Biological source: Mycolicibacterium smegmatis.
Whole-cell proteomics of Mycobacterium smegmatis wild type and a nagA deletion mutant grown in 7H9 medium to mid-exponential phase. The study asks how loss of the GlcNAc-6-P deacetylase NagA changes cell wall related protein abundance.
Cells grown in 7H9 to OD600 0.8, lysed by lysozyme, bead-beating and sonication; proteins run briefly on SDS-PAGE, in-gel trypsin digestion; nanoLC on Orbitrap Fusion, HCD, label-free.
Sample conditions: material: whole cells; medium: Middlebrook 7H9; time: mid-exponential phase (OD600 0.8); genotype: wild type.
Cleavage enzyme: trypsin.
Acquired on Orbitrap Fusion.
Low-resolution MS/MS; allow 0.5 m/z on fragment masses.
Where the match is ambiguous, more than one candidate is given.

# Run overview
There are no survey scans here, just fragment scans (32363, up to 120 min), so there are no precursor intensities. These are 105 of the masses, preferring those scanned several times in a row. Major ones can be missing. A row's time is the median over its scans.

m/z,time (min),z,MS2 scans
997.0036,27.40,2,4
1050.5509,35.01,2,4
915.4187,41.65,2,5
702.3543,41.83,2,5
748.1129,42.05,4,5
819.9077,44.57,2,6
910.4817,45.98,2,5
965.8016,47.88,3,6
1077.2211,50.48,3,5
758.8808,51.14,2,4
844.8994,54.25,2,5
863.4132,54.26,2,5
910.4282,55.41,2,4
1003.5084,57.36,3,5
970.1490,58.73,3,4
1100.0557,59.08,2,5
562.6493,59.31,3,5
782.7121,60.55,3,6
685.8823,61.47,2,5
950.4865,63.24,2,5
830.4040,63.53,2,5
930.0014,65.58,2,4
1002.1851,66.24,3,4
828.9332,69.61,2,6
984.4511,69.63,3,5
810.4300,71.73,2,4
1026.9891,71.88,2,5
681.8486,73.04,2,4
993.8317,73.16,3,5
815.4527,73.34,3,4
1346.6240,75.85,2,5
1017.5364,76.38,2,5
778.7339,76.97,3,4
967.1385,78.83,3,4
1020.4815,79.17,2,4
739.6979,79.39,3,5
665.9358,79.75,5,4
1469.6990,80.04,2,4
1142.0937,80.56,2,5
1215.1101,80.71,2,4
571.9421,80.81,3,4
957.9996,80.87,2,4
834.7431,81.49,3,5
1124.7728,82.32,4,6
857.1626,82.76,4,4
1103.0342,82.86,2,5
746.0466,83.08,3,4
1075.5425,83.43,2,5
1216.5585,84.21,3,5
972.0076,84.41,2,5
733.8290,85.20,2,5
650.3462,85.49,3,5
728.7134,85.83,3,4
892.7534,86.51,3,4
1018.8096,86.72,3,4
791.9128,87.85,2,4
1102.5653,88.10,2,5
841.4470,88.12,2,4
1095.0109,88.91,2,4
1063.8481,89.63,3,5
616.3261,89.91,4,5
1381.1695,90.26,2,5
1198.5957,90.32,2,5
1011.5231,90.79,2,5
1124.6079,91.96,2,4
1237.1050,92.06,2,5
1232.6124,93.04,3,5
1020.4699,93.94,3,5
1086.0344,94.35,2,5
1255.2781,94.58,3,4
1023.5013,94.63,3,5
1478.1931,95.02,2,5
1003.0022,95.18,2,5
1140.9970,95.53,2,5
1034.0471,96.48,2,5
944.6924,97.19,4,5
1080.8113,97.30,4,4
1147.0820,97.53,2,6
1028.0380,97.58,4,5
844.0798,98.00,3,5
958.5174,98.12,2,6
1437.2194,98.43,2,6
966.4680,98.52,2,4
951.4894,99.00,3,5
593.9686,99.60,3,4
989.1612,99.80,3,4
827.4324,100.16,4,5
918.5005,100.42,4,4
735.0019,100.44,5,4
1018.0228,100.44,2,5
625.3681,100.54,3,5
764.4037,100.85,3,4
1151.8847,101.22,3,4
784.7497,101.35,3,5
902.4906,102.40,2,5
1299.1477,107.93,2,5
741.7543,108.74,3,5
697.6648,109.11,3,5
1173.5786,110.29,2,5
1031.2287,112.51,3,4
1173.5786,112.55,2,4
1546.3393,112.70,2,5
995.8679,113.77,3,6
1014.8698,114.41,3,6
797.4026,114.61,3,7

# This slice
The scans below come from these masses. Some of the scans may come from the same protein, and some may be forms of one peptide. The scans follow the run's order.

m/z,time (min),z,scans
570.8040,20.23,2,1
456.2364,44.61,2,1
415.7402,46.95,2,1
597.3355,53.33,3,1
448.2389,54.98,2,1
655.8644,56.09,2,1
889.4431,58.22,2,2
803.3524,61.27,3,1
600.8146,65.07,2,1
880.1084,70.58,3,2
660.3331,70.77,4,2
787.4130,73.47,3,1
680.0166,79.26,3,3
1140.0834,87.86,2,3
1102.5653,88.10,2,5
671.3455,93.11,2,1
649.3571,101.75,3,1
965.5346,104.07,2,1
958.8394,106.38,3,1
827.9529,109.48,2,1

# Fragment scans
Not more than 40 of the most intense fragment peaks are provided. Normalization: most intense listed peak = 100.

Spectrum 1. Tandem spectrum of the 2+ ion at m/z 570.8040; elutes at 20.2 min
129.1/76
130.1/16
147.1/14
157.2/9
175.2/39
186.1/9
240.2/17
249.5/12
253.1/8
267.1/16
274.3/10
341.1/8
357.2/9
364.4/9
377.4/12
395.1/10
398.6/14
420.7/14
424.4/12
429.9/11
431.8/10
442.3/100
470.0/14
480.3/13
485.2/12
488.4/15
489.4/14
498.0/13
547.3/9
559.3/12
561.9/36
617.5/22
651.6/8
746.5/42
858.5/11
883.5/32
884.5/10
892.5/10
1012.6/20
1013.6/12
Explained peaks: y1 +R = 175.2, y2 +V = 274.3, y4 +LT = 488.4, y5 +E = 617.5, y6 +E = 746.5, y7 +H = 883.5, y7++ = 442.3, y8 +E = 1012.6, y1-H2O = 157.2, y8-H2O++ = 498.0, b2-H2O = 240.2, parent-H2O++ = 561.9, y7 13C = 884.5, y8 13C = 1013.6
Potential peptides: {"KEHEELTVR": "firm, 99%"}

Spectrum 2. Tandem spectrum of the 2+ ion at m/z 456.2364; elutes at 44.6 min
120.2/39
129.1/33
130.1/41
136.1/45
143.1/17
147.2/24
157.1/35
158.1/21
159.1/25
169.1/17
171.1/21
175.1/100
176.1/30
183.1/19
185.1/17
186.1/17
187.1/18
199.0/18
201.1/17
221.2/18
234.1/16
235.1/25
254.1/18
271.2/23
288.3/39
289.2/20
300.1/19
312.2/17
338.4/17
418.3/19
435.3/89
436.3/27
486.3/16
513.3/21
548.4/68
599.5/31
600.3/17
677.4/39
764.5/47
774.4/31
Explained peaks: y1 +R = 175.1, y2 +L = 288.3, y3 +F = 435.3, y4 +L = 548.4, y5 +E = 677.4, y6 +S = 764.5, b2 +M[Oxidation]S = 235.1, y1-H2O = 157.1, y2-NH3 = 271.2, y3-NH3 = 418.3, imm(F) = 120.2, y3 13C = 436.3
Potential peptides: {"M[Oxidation]SELFLR": "firm, 99%"}

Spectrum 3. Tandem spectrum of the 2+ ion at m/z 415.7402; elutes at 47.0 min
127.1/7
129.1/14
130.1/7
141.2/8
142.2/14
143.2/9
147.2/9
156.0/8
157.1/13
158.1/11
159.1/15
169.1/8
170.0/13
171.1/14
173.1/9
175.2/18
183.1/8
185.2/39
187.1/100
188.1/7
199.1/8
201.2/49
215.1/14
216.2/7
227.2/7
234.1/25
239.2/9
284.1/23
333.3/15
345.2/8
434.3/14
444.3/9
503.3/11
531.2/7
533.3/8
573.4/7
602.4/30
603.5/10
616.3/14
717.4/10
Explained peaks: y1 +R = 175.2, y4 +LVG = 444.3, y5 +S = 531.2, y7 +AD = 717.4, b2 +IA = 185.2, y2-NH3 = 215.1, a2 or y1-H2O = 157.1
Potential peptides: {"IADSLVGR": "fair, 80%", "DLSAVGIR": "speculative, 5%"}

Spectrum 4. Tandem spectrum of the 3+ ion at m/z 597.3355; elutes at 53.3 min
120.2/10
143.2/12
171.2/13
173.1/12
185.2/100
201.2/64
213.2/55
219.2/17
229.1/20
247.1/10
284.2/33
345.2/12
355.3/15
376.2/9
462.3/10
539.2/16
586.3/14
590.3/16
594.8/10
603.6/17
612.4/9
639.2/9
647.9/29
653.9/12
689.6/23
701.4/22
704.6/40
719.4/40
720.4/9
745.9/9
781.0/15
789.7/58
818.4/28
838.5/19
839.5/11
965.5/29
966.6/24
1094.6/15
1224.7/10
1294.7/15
Explained peaks: y3 +GLR = 345.2, y3++ = 173.1, y5 +QL = 586.3, y6 +D = 701.4, y7 +H = 838.5, y9 +QQ = 1094.6, y10++ +E = 612.4, y11 +A = 1294.7, y11++ = 647.9, y12++ +I = 704.6, y14++ +AV = 789.7, b2 +LV = 213.2, b3 +A = 284.2, a2 = 185.2, a4 = 355.3, y7 13C = 839.5
Potential peptides: {"LVAVIAEQQHDQLGLR": "firm, 99%"}

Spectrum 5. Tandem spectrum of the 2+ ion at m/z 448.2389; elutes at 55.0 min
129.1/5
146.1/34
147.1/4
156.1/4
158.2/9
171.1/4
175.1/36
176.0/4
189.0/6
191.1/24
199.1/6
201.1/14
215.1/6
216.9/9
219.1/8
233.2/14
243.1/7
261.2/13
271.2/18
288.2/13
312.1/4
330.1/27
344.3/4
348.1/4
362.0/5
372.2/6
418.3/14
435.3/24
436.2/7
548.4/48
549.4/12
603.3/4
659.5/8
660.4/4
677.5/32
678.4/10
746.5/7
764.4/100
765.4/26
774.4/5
Relative to scan 2, the neutral mass is about 16.00 Da lighter. Recurring here: that scan's y1, y2, y3, y4, y5 and y6. Shifted by that mass: scan 2's b2 to 219.1.
Explained peaks: y1 +R = 175.1, y2 +L = 288.2, y3 +F = 435.3, y4 +L = 548.4, y5 +E = 677.5, y6 +S = 764.4, b2 +MS = 219.1, b3 +E = 348.1, y2-NH3 = 271.2, y3-NH3 = 418.3, y5-H2O = 659.5, y6-H2O = 746.5, b2-H2O = 201.1, b3-H2O = 330.1, a2 = 191.1, y3 13C = 436.2, y4 13C = 549.4, y5 13C = 678.4, y6 13C = 765.4
Potential peptides: {"MSELFLR": "firm, 99%"}

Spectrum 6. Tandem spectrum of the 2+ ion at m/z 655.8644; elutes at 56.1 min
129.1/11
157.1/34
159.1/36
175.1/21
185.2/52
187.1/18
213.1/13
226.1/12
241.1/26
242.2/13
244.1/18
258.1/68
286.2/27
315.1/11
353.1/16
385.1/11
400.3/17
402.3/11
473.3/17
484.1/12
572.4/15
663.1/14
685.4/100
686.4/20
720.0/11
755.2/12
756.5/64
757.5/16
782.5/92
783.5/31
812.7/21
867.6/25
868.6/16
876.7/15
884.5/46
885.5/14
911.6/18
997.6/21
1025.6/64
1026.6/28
Explained peaks: y1 +R = 175.1, y3 +VQ = 402.3, y4 +A = 473.3, y5 +V = 572.4, y6 +I = 685.4, y7 +P = 782.5, y8 +E = 911.6, y9 +N = 1025.6, b2 +WV = 286.2, b3 +N = 400.3, y1-H2O = 157.1, a2 = 258.1, y6 13C = 686.4, y7 13C = 783.5, y9 13C = 1026.6
Potential peptides: {"WVNEPIVAVQR": "firm, 99%"}

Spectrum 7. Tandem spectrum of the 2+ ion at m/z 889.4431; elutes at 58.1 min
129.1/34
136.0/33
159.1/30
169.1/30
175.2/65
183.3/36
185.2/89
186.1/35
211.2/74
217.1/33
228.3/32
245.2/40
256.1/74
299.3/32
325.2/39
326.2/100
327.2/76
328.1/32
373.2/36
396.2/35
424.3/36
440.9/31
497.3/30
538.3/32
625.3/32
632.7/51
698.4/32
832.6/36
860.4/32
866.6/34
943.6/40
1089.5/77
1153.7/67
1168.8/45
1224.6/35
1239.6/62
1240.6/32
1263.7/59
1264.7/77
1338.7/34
Explained peaks: y4 = 538.3, y10 = 1153.7, y11 +A = 1224.6, y12 +N = 1338.7, b2 +IA = 185.2, b3 +A = 256.1, b7 = 625.3, y1-H2O = 129.1, a3 = 228.3, a4 = 299.3
Potential peptides: {"IAAALNAPGM[Oxidation]TNVEDFK": "firm, 99%"}

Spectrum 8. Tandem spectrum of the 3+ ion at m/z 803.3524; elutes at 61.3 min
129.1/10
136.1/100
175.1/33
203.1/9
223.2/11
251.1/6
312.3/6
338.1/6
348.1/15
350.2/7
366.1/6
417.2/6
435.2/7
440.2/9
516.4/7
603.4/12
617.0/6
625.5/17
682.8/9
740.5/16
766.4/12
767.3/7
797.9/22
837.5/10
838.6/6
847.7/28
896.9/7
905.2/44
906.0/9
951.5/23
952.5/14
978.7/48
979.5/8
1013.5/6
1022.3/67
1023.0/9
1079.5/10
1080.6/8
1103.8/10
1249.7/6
Explained peaks: y1 +R = 175.1, y2 +H = 312.3, y3 +Q = 440.2, y4 +Y = 603.4, y5 +Y = 766.4, y6 +A = 837.5, y7 +N = 951.5, y8 +K = 1079.5, y10 +GL = 1249.7, y10++ = 625.5, y10+++ = 417.2, y11++ +D = 682.8, y12++ +D = 740.5, y13++ +D = 797.9, y14++ +V = 847.7, y15++ +D = 905.2, y16++ +F = 978.7, y17++ +S = 1022.3, y18++ +Y = 1103.8, b2 +DS = 203.1, b3 +Y = 366.1, b3-H2O = 348.1, b4-H2O = 435.2, a3 = 338.1, imm(Y) = 136.1, y5 13C = 767.3, y6 13C = 838.6, y7 13C = 952.5, y8 13C = 1080.6
Potential peptides: {"DSYSFDVDDDGLKNAYYQHR": "firm, 99%"}

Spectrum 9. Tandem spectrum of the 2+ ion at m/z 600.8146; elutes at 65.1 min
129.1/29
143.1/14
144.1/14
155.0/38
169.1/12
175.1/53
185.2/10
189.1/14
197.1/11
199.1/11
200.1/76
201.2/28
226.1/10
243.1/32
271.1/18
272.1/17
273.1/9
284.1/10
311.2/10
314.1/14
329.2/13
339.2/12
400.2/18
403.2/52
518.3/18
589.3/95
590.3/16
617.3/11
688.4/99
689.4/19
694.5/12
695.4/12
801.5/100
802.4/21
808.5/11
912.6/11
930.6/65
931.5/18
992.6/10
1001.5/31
Explained peaks: y1 +R = 175.1, y3 +LD = 403.2, y4 +D = 518.3, y5 +A = 589.3, y6 +V = 688.4, y7 +L = 801.5, y8 +E = 930.6, y9 +A = 1001.5, b2 +AG = 129.1, b3 +A = 200.1, b4 +A = 271.1, b5 +E = 400.2, y8-H2O = 912.6, a4 = 243.1, y5 13C = 590.3, y6 13C = 689.4, y7 13C = 802.4, y8 13C = 931.5
Potential peptides: {"AGAAELVADLDR": "firm, 99%"}

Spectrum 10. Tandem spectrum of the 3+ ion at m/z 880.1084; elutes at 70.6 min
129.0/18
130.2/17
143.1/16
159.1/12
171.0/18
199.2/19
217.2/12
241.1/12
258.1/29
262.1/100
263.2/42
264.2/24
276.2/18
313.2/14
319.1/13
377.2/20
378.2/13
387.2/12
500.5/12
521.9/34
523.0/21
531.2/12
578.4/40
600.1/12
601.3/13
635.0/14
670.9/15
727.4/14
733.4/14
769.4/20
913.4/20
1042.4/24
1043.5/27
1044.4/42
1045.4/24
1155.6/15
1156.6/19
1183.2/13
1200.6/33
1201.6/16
Explained peaks: y2 +EK = 276.2, y9 = 1044.4, y11 +GV = 1200.6, b2 +TR = 258.1, b3 +E = 387.2, b7 = 727.4, b8 +W = 913.4, b9 +E = 1042.4, b9++ = 521.9, b10 +L = 1155.6, b10++ = 578.4, b11++ +L = 635.0, y14-H2O++ = 733.4, b2-NH3 = 241.1, b5-H2O++ = 262.1, imm(W) = 159.1, y9 13C = 1045.4, y11 13C = 1201.6
Potential peptides: {"TREPGGEWELLAVGVPGDREVDEK": "good, 90%"}

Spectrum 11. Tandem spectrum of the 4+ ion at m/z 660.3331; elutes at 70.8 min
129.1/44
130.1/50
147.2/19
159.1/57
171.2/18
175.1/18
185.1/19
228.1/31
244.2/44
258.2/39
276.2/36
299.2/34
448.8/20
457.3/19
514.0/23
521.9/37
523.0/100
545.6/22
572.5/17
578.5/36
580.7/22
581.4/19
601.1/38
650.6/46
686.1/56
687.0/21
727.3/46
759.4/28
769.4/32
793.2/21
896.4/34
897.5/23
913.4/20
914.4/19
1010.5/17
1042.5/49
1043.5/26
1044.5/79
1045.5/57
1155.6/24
Same neutral mass as scan 10, at another charge and at about the same time. Recurring here: scan 10's b7, b8, b9, b9++, b10, b10++, y2 and y9.
Explained peaks: y1 +K = 147.2, y2 +E = 276.2, y9 = 1044.5, y9++ = 523.0, y10++ +V = 572.5, y11++ +G = 601.1, y12++ +V = 650.6, y13++ +A = 686.1, b2 +TR = 258.2, b7 = 727.3, b8 +W = 913.4, b8++ = 457.3, b9 +E = 1042.5, b9++ = 521.9, b10 +L = 1155.6, b10++ = 578.5, b19++ = 1010.5, y1-H2O = 129.1, b3-H2O++ = 185.1, b8-NH3 = 896.4, imm(W) = 159.1, b8-NH3 13C = 897.5, b9 13C = 1043.5, y9 13C = 1045.5
Potential peptides: {"TREPGGEWELLAVGVPGDREVDEK": "firm, 99%"}

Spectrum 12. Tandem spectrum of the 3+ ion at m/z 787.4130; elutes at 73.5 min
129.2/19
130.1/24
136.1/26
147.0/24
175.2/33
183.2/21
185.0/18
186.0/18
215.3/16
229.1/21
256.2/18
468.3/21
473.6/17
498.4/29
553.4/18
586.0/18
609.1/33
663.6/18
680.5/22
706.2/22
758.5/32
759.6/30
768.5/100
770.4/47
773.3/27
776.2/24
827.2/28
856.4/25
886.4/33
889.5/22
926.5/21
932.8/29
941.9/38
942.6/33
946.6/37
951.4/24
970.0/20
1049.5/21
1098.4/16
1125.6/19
Explained peaks: y1 +K = 147.0, y10++ = 609.1, b6 = 776.2, b7 +L = 889.5, b8 +G = 946.6, b8++ = 473.6, b13++ = 770.4, b14++ +L = 827.2, b16++ +FT = 951.4, y1-NH3 = 130.1, y2-NH3 = 229.1, b16-H2O++ = 941.9, a1 or y1-H2O = 129.2, b18-NH3++ or b18-H2O++ = 1049.5, imm(Y) = 136.1
Potential peptides: {"RNNDYLLGPTHEELFTLTVK": "firm, 99%"}

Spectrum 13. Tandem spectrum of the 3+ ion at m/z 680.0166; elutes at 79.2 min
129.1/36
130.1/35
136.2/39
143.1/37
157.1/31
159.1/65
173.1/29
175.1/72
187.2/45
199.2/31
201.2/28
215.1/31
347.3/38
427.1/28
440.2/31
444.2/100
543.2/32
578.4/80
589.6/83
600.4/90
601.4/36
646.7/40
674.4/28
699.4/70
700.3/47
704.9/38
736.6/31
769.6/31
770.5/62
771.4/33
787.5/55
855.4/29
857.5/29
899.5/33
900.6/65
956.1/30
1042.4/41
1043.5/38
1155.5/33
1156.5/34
Compared with scan 11, this peptide measures about 600.28 Da lighter. Shared peaks include that scan's b9, b10 and b10++. Shifted by that mass: scan 11's y9 to 444.2 (y4 here).
Explained peaks: y1 +R = 175.1, y3 +GD = 347.3, y4 +P = 444.2, y5 +V = 543.2, y6 +G = 600.4, y7 +V = 699.4, y8 +A = 770.5, y18+++ = 646.7, b9 = 1042.4, b10 +L = 1155.5, b10++ = 578.4, y4-NH3 = 427.1, parent-H2O+++ = 674.4, imm(W) = 159.1, y6 13C = 601.4, y8 13C = 771.4
Potential peptides: {"TREPGGEWELLAVGVPGDR": "firm, 99%"}

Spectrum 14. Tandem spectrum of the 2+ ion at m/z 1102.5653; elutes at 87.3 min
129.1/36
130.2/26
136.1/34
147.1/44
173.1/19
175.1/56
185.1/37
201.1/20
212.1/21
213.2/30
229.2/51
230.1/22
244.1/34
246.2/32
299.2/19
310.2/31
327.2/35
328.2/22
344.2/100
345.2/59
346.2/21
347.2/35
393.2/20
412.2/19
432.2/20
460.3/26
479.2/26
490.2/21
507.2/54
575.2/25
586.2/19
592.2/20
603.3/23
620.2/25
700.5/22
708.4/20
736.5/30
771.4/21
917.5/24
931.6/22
Explained peaks: y1 +K = 147.1, y2 +V = 246.2, y3 +T = 347.2, y4 +L = 460.3, y6 +FT = 708.4, y13++ = 736.5, b2 +NN = 229.2, b3 +D = 344.2, b4 +Y = 507.2, b5 +L = 620.2, y1-H2O = 129.1, b2-NH3 = 212.1, b3-NH3 = 327.2, b4-NH3 = 490.2, b5-NH3 = 603.3, a2 = 201.1, a4 = 479.2, a5 = 592.2, imm(Y) = 136.1
Potential peptides: {"NNDYLLGPTHEELFTLTVK": "firm, 99%"}

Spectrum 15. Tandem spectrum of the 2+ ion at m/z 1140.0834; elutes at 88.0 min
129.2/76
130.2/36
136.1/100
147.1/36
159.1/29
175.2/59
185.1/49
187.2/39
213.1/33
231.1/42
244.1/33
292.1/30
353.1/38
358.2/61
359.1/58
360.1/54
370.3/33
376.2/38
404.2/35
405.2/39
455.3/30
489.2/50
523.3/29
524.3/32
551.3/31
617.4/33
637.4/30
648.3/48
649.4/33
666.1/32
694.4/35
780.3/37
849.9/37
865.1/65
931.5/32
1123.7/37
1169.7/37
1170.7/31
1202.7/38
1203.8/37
Explained peaks: y1 +K = 147.1, y3 +QT = 376.2, y4 +I = 489.2, y5 +Q = 617.4, y6 +Y = 780.3, y10 = 1202.7, b2 +GE = 187.2, b5 +YSS = 524.3, a2 = 159.1, imm(Y) = 136.1
Potential peptides: {"GEYSSYKDFPVILYQIQTK": "firm, 99%"}

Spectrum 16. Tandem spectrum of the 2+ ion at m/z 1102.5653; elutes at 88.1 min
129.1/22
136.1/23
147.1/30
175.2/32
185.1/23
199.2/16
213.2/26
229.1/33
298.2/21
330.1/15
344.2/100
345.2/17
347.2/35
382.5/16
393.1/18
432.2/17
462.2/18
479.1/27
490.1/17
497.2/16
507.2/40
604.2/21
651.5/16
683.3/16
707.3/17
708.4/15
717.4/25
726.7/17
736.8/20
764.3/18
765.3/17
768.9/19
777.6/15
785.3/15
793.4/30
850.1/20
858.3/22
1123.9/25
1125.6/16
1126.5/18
Same precursor as scan 14. Recurring here: scan 14's b2, b3, b4, y1 and y3.
Explained peaks: y1 +K = 147.1, y3 +TV = 347.2, b2 +NN = 229.1, b3 +D = 344.2, b4 +Y = 507.2, b10 = 1125.6, y1-H2O = 129.1, b4-NH3 = 490.1, imm(Y) = 136.1
Potential peptides: {"NNDYLLGPTHEELFTLTVK": "good, 90%"}

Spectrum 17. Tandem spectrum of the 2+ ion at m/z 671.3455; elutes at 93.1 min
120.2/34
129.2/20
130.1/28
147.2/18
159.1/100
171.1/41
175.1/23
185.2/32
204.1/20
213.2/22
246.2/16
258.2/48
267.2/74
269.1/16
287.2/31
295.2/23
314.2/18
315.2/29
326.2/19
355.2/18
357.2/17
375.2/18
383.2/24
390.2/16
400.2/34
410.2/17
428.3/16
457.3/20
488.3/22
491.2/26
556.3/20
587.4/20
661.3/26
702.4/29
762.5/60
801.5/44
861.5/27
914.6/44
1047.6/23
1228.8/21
Explained peaks: y1 +K = 147.2, y2 +G = 204.1, y4 +AD = 390.2, y5 +T = 491.2, y7 +GL = 661.3, y8 +T = 762.5, y9 +V = 861.5, y10 +W = 1047.6, b2 +FF = 295.2, y1-H2O = 129.2, y1-NH3 = 130.1, y6-NH3 = 587.4, a2 = 267.2, imm(W) = 159.1
Potential peptides: {"FFWVTGLTADGK": "firm, 99%"}

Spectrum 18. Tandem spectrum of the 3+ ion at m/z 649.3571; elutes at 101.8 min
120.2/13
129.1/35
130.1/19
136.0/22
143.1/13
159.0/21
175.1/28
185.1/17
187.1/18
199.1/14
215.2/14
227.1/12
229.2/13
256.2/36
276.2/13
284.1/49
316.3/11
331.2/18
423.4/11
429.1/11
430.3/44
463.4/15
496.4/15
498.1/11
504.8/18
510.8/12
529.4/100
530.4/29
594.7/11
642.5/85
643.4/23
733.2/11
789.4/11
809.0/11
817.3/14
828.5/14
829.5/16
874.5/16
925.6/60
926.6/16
Explained peaks: y1 +R = 175.1, y3 +VG = 331.2, y4 +V = 430.3, y5 +V = 529.4, y6 +I = 642.5, y7 +W = 828.5, y8 +P = 925.6, y8++ = 463.4, b2 +FK = 276.2, b8 = 874.5, y2-NH3 = 215.2, imm(W) = 159.0, y5 13C = 530.4, y6 13C = 643.4, y8 13C = 926.6
Potential peptides: {"FKDAELLGM[Oxidation]PWIVVVGR": "firm, 99%"}

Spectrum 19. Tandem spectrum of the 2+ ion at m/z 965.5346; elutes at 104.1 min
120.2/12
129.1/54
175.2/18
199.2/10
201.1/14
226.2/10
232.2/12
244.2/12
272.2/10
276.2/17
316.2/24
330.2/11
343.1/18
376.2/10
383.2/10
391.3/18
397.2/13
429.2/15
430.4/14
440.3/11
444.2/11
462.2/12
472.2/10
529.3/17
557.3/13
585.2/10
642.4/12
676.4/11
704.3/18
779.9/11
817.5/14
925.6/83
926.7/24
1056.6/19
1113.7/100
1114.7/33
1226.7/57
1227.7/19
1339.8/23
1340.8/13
Relative to scan 18, this peptide measures about 15.99 Da lighter. Shared peaks include that scan's b2, y1, y5, y6 and y8.
Explained peaks: y1 +R = 175.2, y2 +G = 232.2, y5 +VVV = 529.3, y6 +I = 642.4, y8 +PW = 925.6, y9 +M = 1056.6, y10 +G = 1113.7, y10++ = 557.3, y11 +L = 1226.7, y12 +L = 1339.8, b2 +FK = 276.2, b3 +D = 391.3, b4 +A = 462.2, b6 +EL = 704.3, b7 +L = 817.5, b4-H2O = 444.2, a6 = 676.4, y8 13C = 926.7, y10 13C = 1114.7, y11 13C = 1227.7, y12 13C = 1340.8
Potential peptides: {"FKDAELLGMPWIVVVGR": "firm, 99%"}

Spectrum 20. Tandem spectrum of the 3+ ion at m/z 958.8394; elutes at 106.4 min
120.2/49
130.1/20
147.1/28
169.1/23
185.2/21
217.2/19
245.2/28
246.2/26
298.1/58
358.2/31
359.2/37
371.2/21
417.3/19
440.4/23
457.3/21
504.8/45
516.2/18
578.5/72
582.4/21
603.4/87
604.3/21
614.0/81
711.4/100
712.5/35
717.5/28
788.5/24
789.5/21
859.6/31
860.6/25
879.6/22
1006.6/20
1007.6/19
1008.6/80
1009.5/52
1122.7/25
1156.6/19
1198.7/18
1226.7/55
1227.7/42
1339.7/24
Explained peaks: y1 +K = 147.1, y2 +V = 246.2, y3 +L = 359.2, y5 +PF = 603.4, y6 +N = 717.5, y7 +A = 788.5, y8 +A = 859.6, y9 +F = 1006.6, b6 = 582.4, b7 +E = 711.4, b9 +PA = 879.6, b9++ = 440.4, b10++ +E = 504.8, b11++ +F = 578.5, b12 +A = 1226.7, b12++ = 614.0, b13 +L = 1339.7, y1-NH3 = 130.1, a12 = 1198.7, b10 or b19++ = 1008.6, imm(F) = 120.2, y5 13C = 604.3, b7 13C = 712.5, b12 13C = 1227.7
Potential peptides: {"RLGAALEPAEFALLDDADFAANPFLVK": "firm, 99%"}

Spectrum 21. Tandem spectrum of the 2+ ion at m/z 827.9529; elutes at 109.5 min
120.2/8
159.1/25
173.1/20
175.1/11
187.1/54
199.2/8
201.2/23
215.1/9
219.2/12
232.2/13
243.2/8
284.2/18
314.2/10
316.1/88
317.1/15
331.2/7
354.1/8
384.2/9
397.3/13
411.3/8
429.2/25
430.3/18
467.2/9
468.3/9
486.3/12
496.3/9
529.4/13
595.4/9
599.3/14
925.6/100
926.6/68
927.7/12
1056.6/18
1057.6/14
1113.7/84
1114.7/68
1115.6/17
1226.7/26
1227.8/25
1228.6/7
Relative to scan 19, this peptide measures about 275.16 Da lighter. Recurring here: scan 19's y1, y2, y5, y8, y9, y10 and y11. Moved by the same mass: that scan's b4 to 187.1 (b2 here), b6 to 429.2 (b4 here).
Explained peaks: y1 +R = 175.1, y2 +G = 232.2, y3 +V = 331.2, y4 +V = 430.3, y5 +V = 529.4, y8 +PWI = 925.6, y9 +M = 1056.6, y10 +G = 1113.7, y11 +L = 1226.7, b2 +DA = 187.1, b3 +E = 316.1, b4 +L = 429.2, b6 +LG = 599.3, y2-NH3 = 215.1, y3-NH3 = 314.2, b4-H2O = 411.3, y8 13C = 926.6, y9 13C = 1057.6, y10 13C = 1114.7, y11 13C = 1227.8
Potential peptides: {"DAELLGMPWIVVVGR": "firm, 99%"}

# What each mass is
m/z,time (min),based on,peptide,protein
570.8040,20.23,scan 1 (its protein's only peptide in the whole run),KEHEELTVR,smc (rests on one peptide)
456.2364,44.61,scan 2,M[Oxidation]SELFLR,proS
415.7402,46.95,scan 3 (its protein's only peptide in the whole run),IADSLVGR (uncertain),"MarR-family transcriptional regulator (I7GB77), if the peptide is right (rests on one peptide)"
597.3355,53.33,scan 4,LVAVIAEQQHDQLGLR,proS
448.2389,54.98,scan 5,MSELFLR,proS
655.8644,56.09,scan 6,WVNEPIVAVQR,ESX-1 secretion-associated protein EspK (A0QNK1)
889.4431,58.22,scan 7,IAAALNAPGM[Oxidation]TNVEDFK,ESX-1 secretion-associated protein EspK (A0QNK1)
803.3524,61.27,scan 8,DSYSFDVDDDGLKNAYYQHR,proS
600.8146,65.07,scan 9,AGAAELVADLDR,proS
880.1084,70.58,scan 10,TREPGGEWELLAVGVPGDREVDEK,proS
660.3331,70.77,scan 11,TREPGGEWELLAVGVPGDREVDEK,proS
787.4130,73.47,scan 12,RNNDYLLGPTHEELFTLTVK,proS
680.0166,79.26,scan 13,TREPGGEWELLAVGVPGDR,proS
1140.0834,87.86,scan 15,GEYSSYKDFPVILYQIQTK,proS
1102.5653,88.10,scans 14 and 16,NNDYLLGPTHEELFTLTVK,proS
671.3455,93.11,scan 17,FFWVTGLTADGK,ESX-1 secretion-associated protein EspK (A0QNK1)
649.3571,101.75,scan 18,FKDAELLGM[Oxidation]PWIVVVGR,proS
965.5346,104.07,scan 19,FKDAELLGMPWIVVVGR,proS
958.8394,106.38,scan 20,RLGAALEPAEFALLDDADFAANPFLVK,proS
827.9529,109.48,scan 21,DAELLGMPWIVVVGR,proS

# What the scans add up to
- Scans 2, 4, 5, 8, 9, 10, 11, 12, 13, 14, 15, 16, 18, 19, 20 and 21: 12 peptides of Proline--tRNA ligase (proS, A0QVM0). These scans cover residues 5-11, 102-140, 161-180, 298-348, 467-482, 505-516 and 534-550 of its 585 residues.
- Scans 6, 7 and 17: 3 peptides of ESX-1 secretion-associated protein EspK (MSMEG_0071, A0QNK1). These scans cover residues 519-547 and 586-596 of its 755 residues.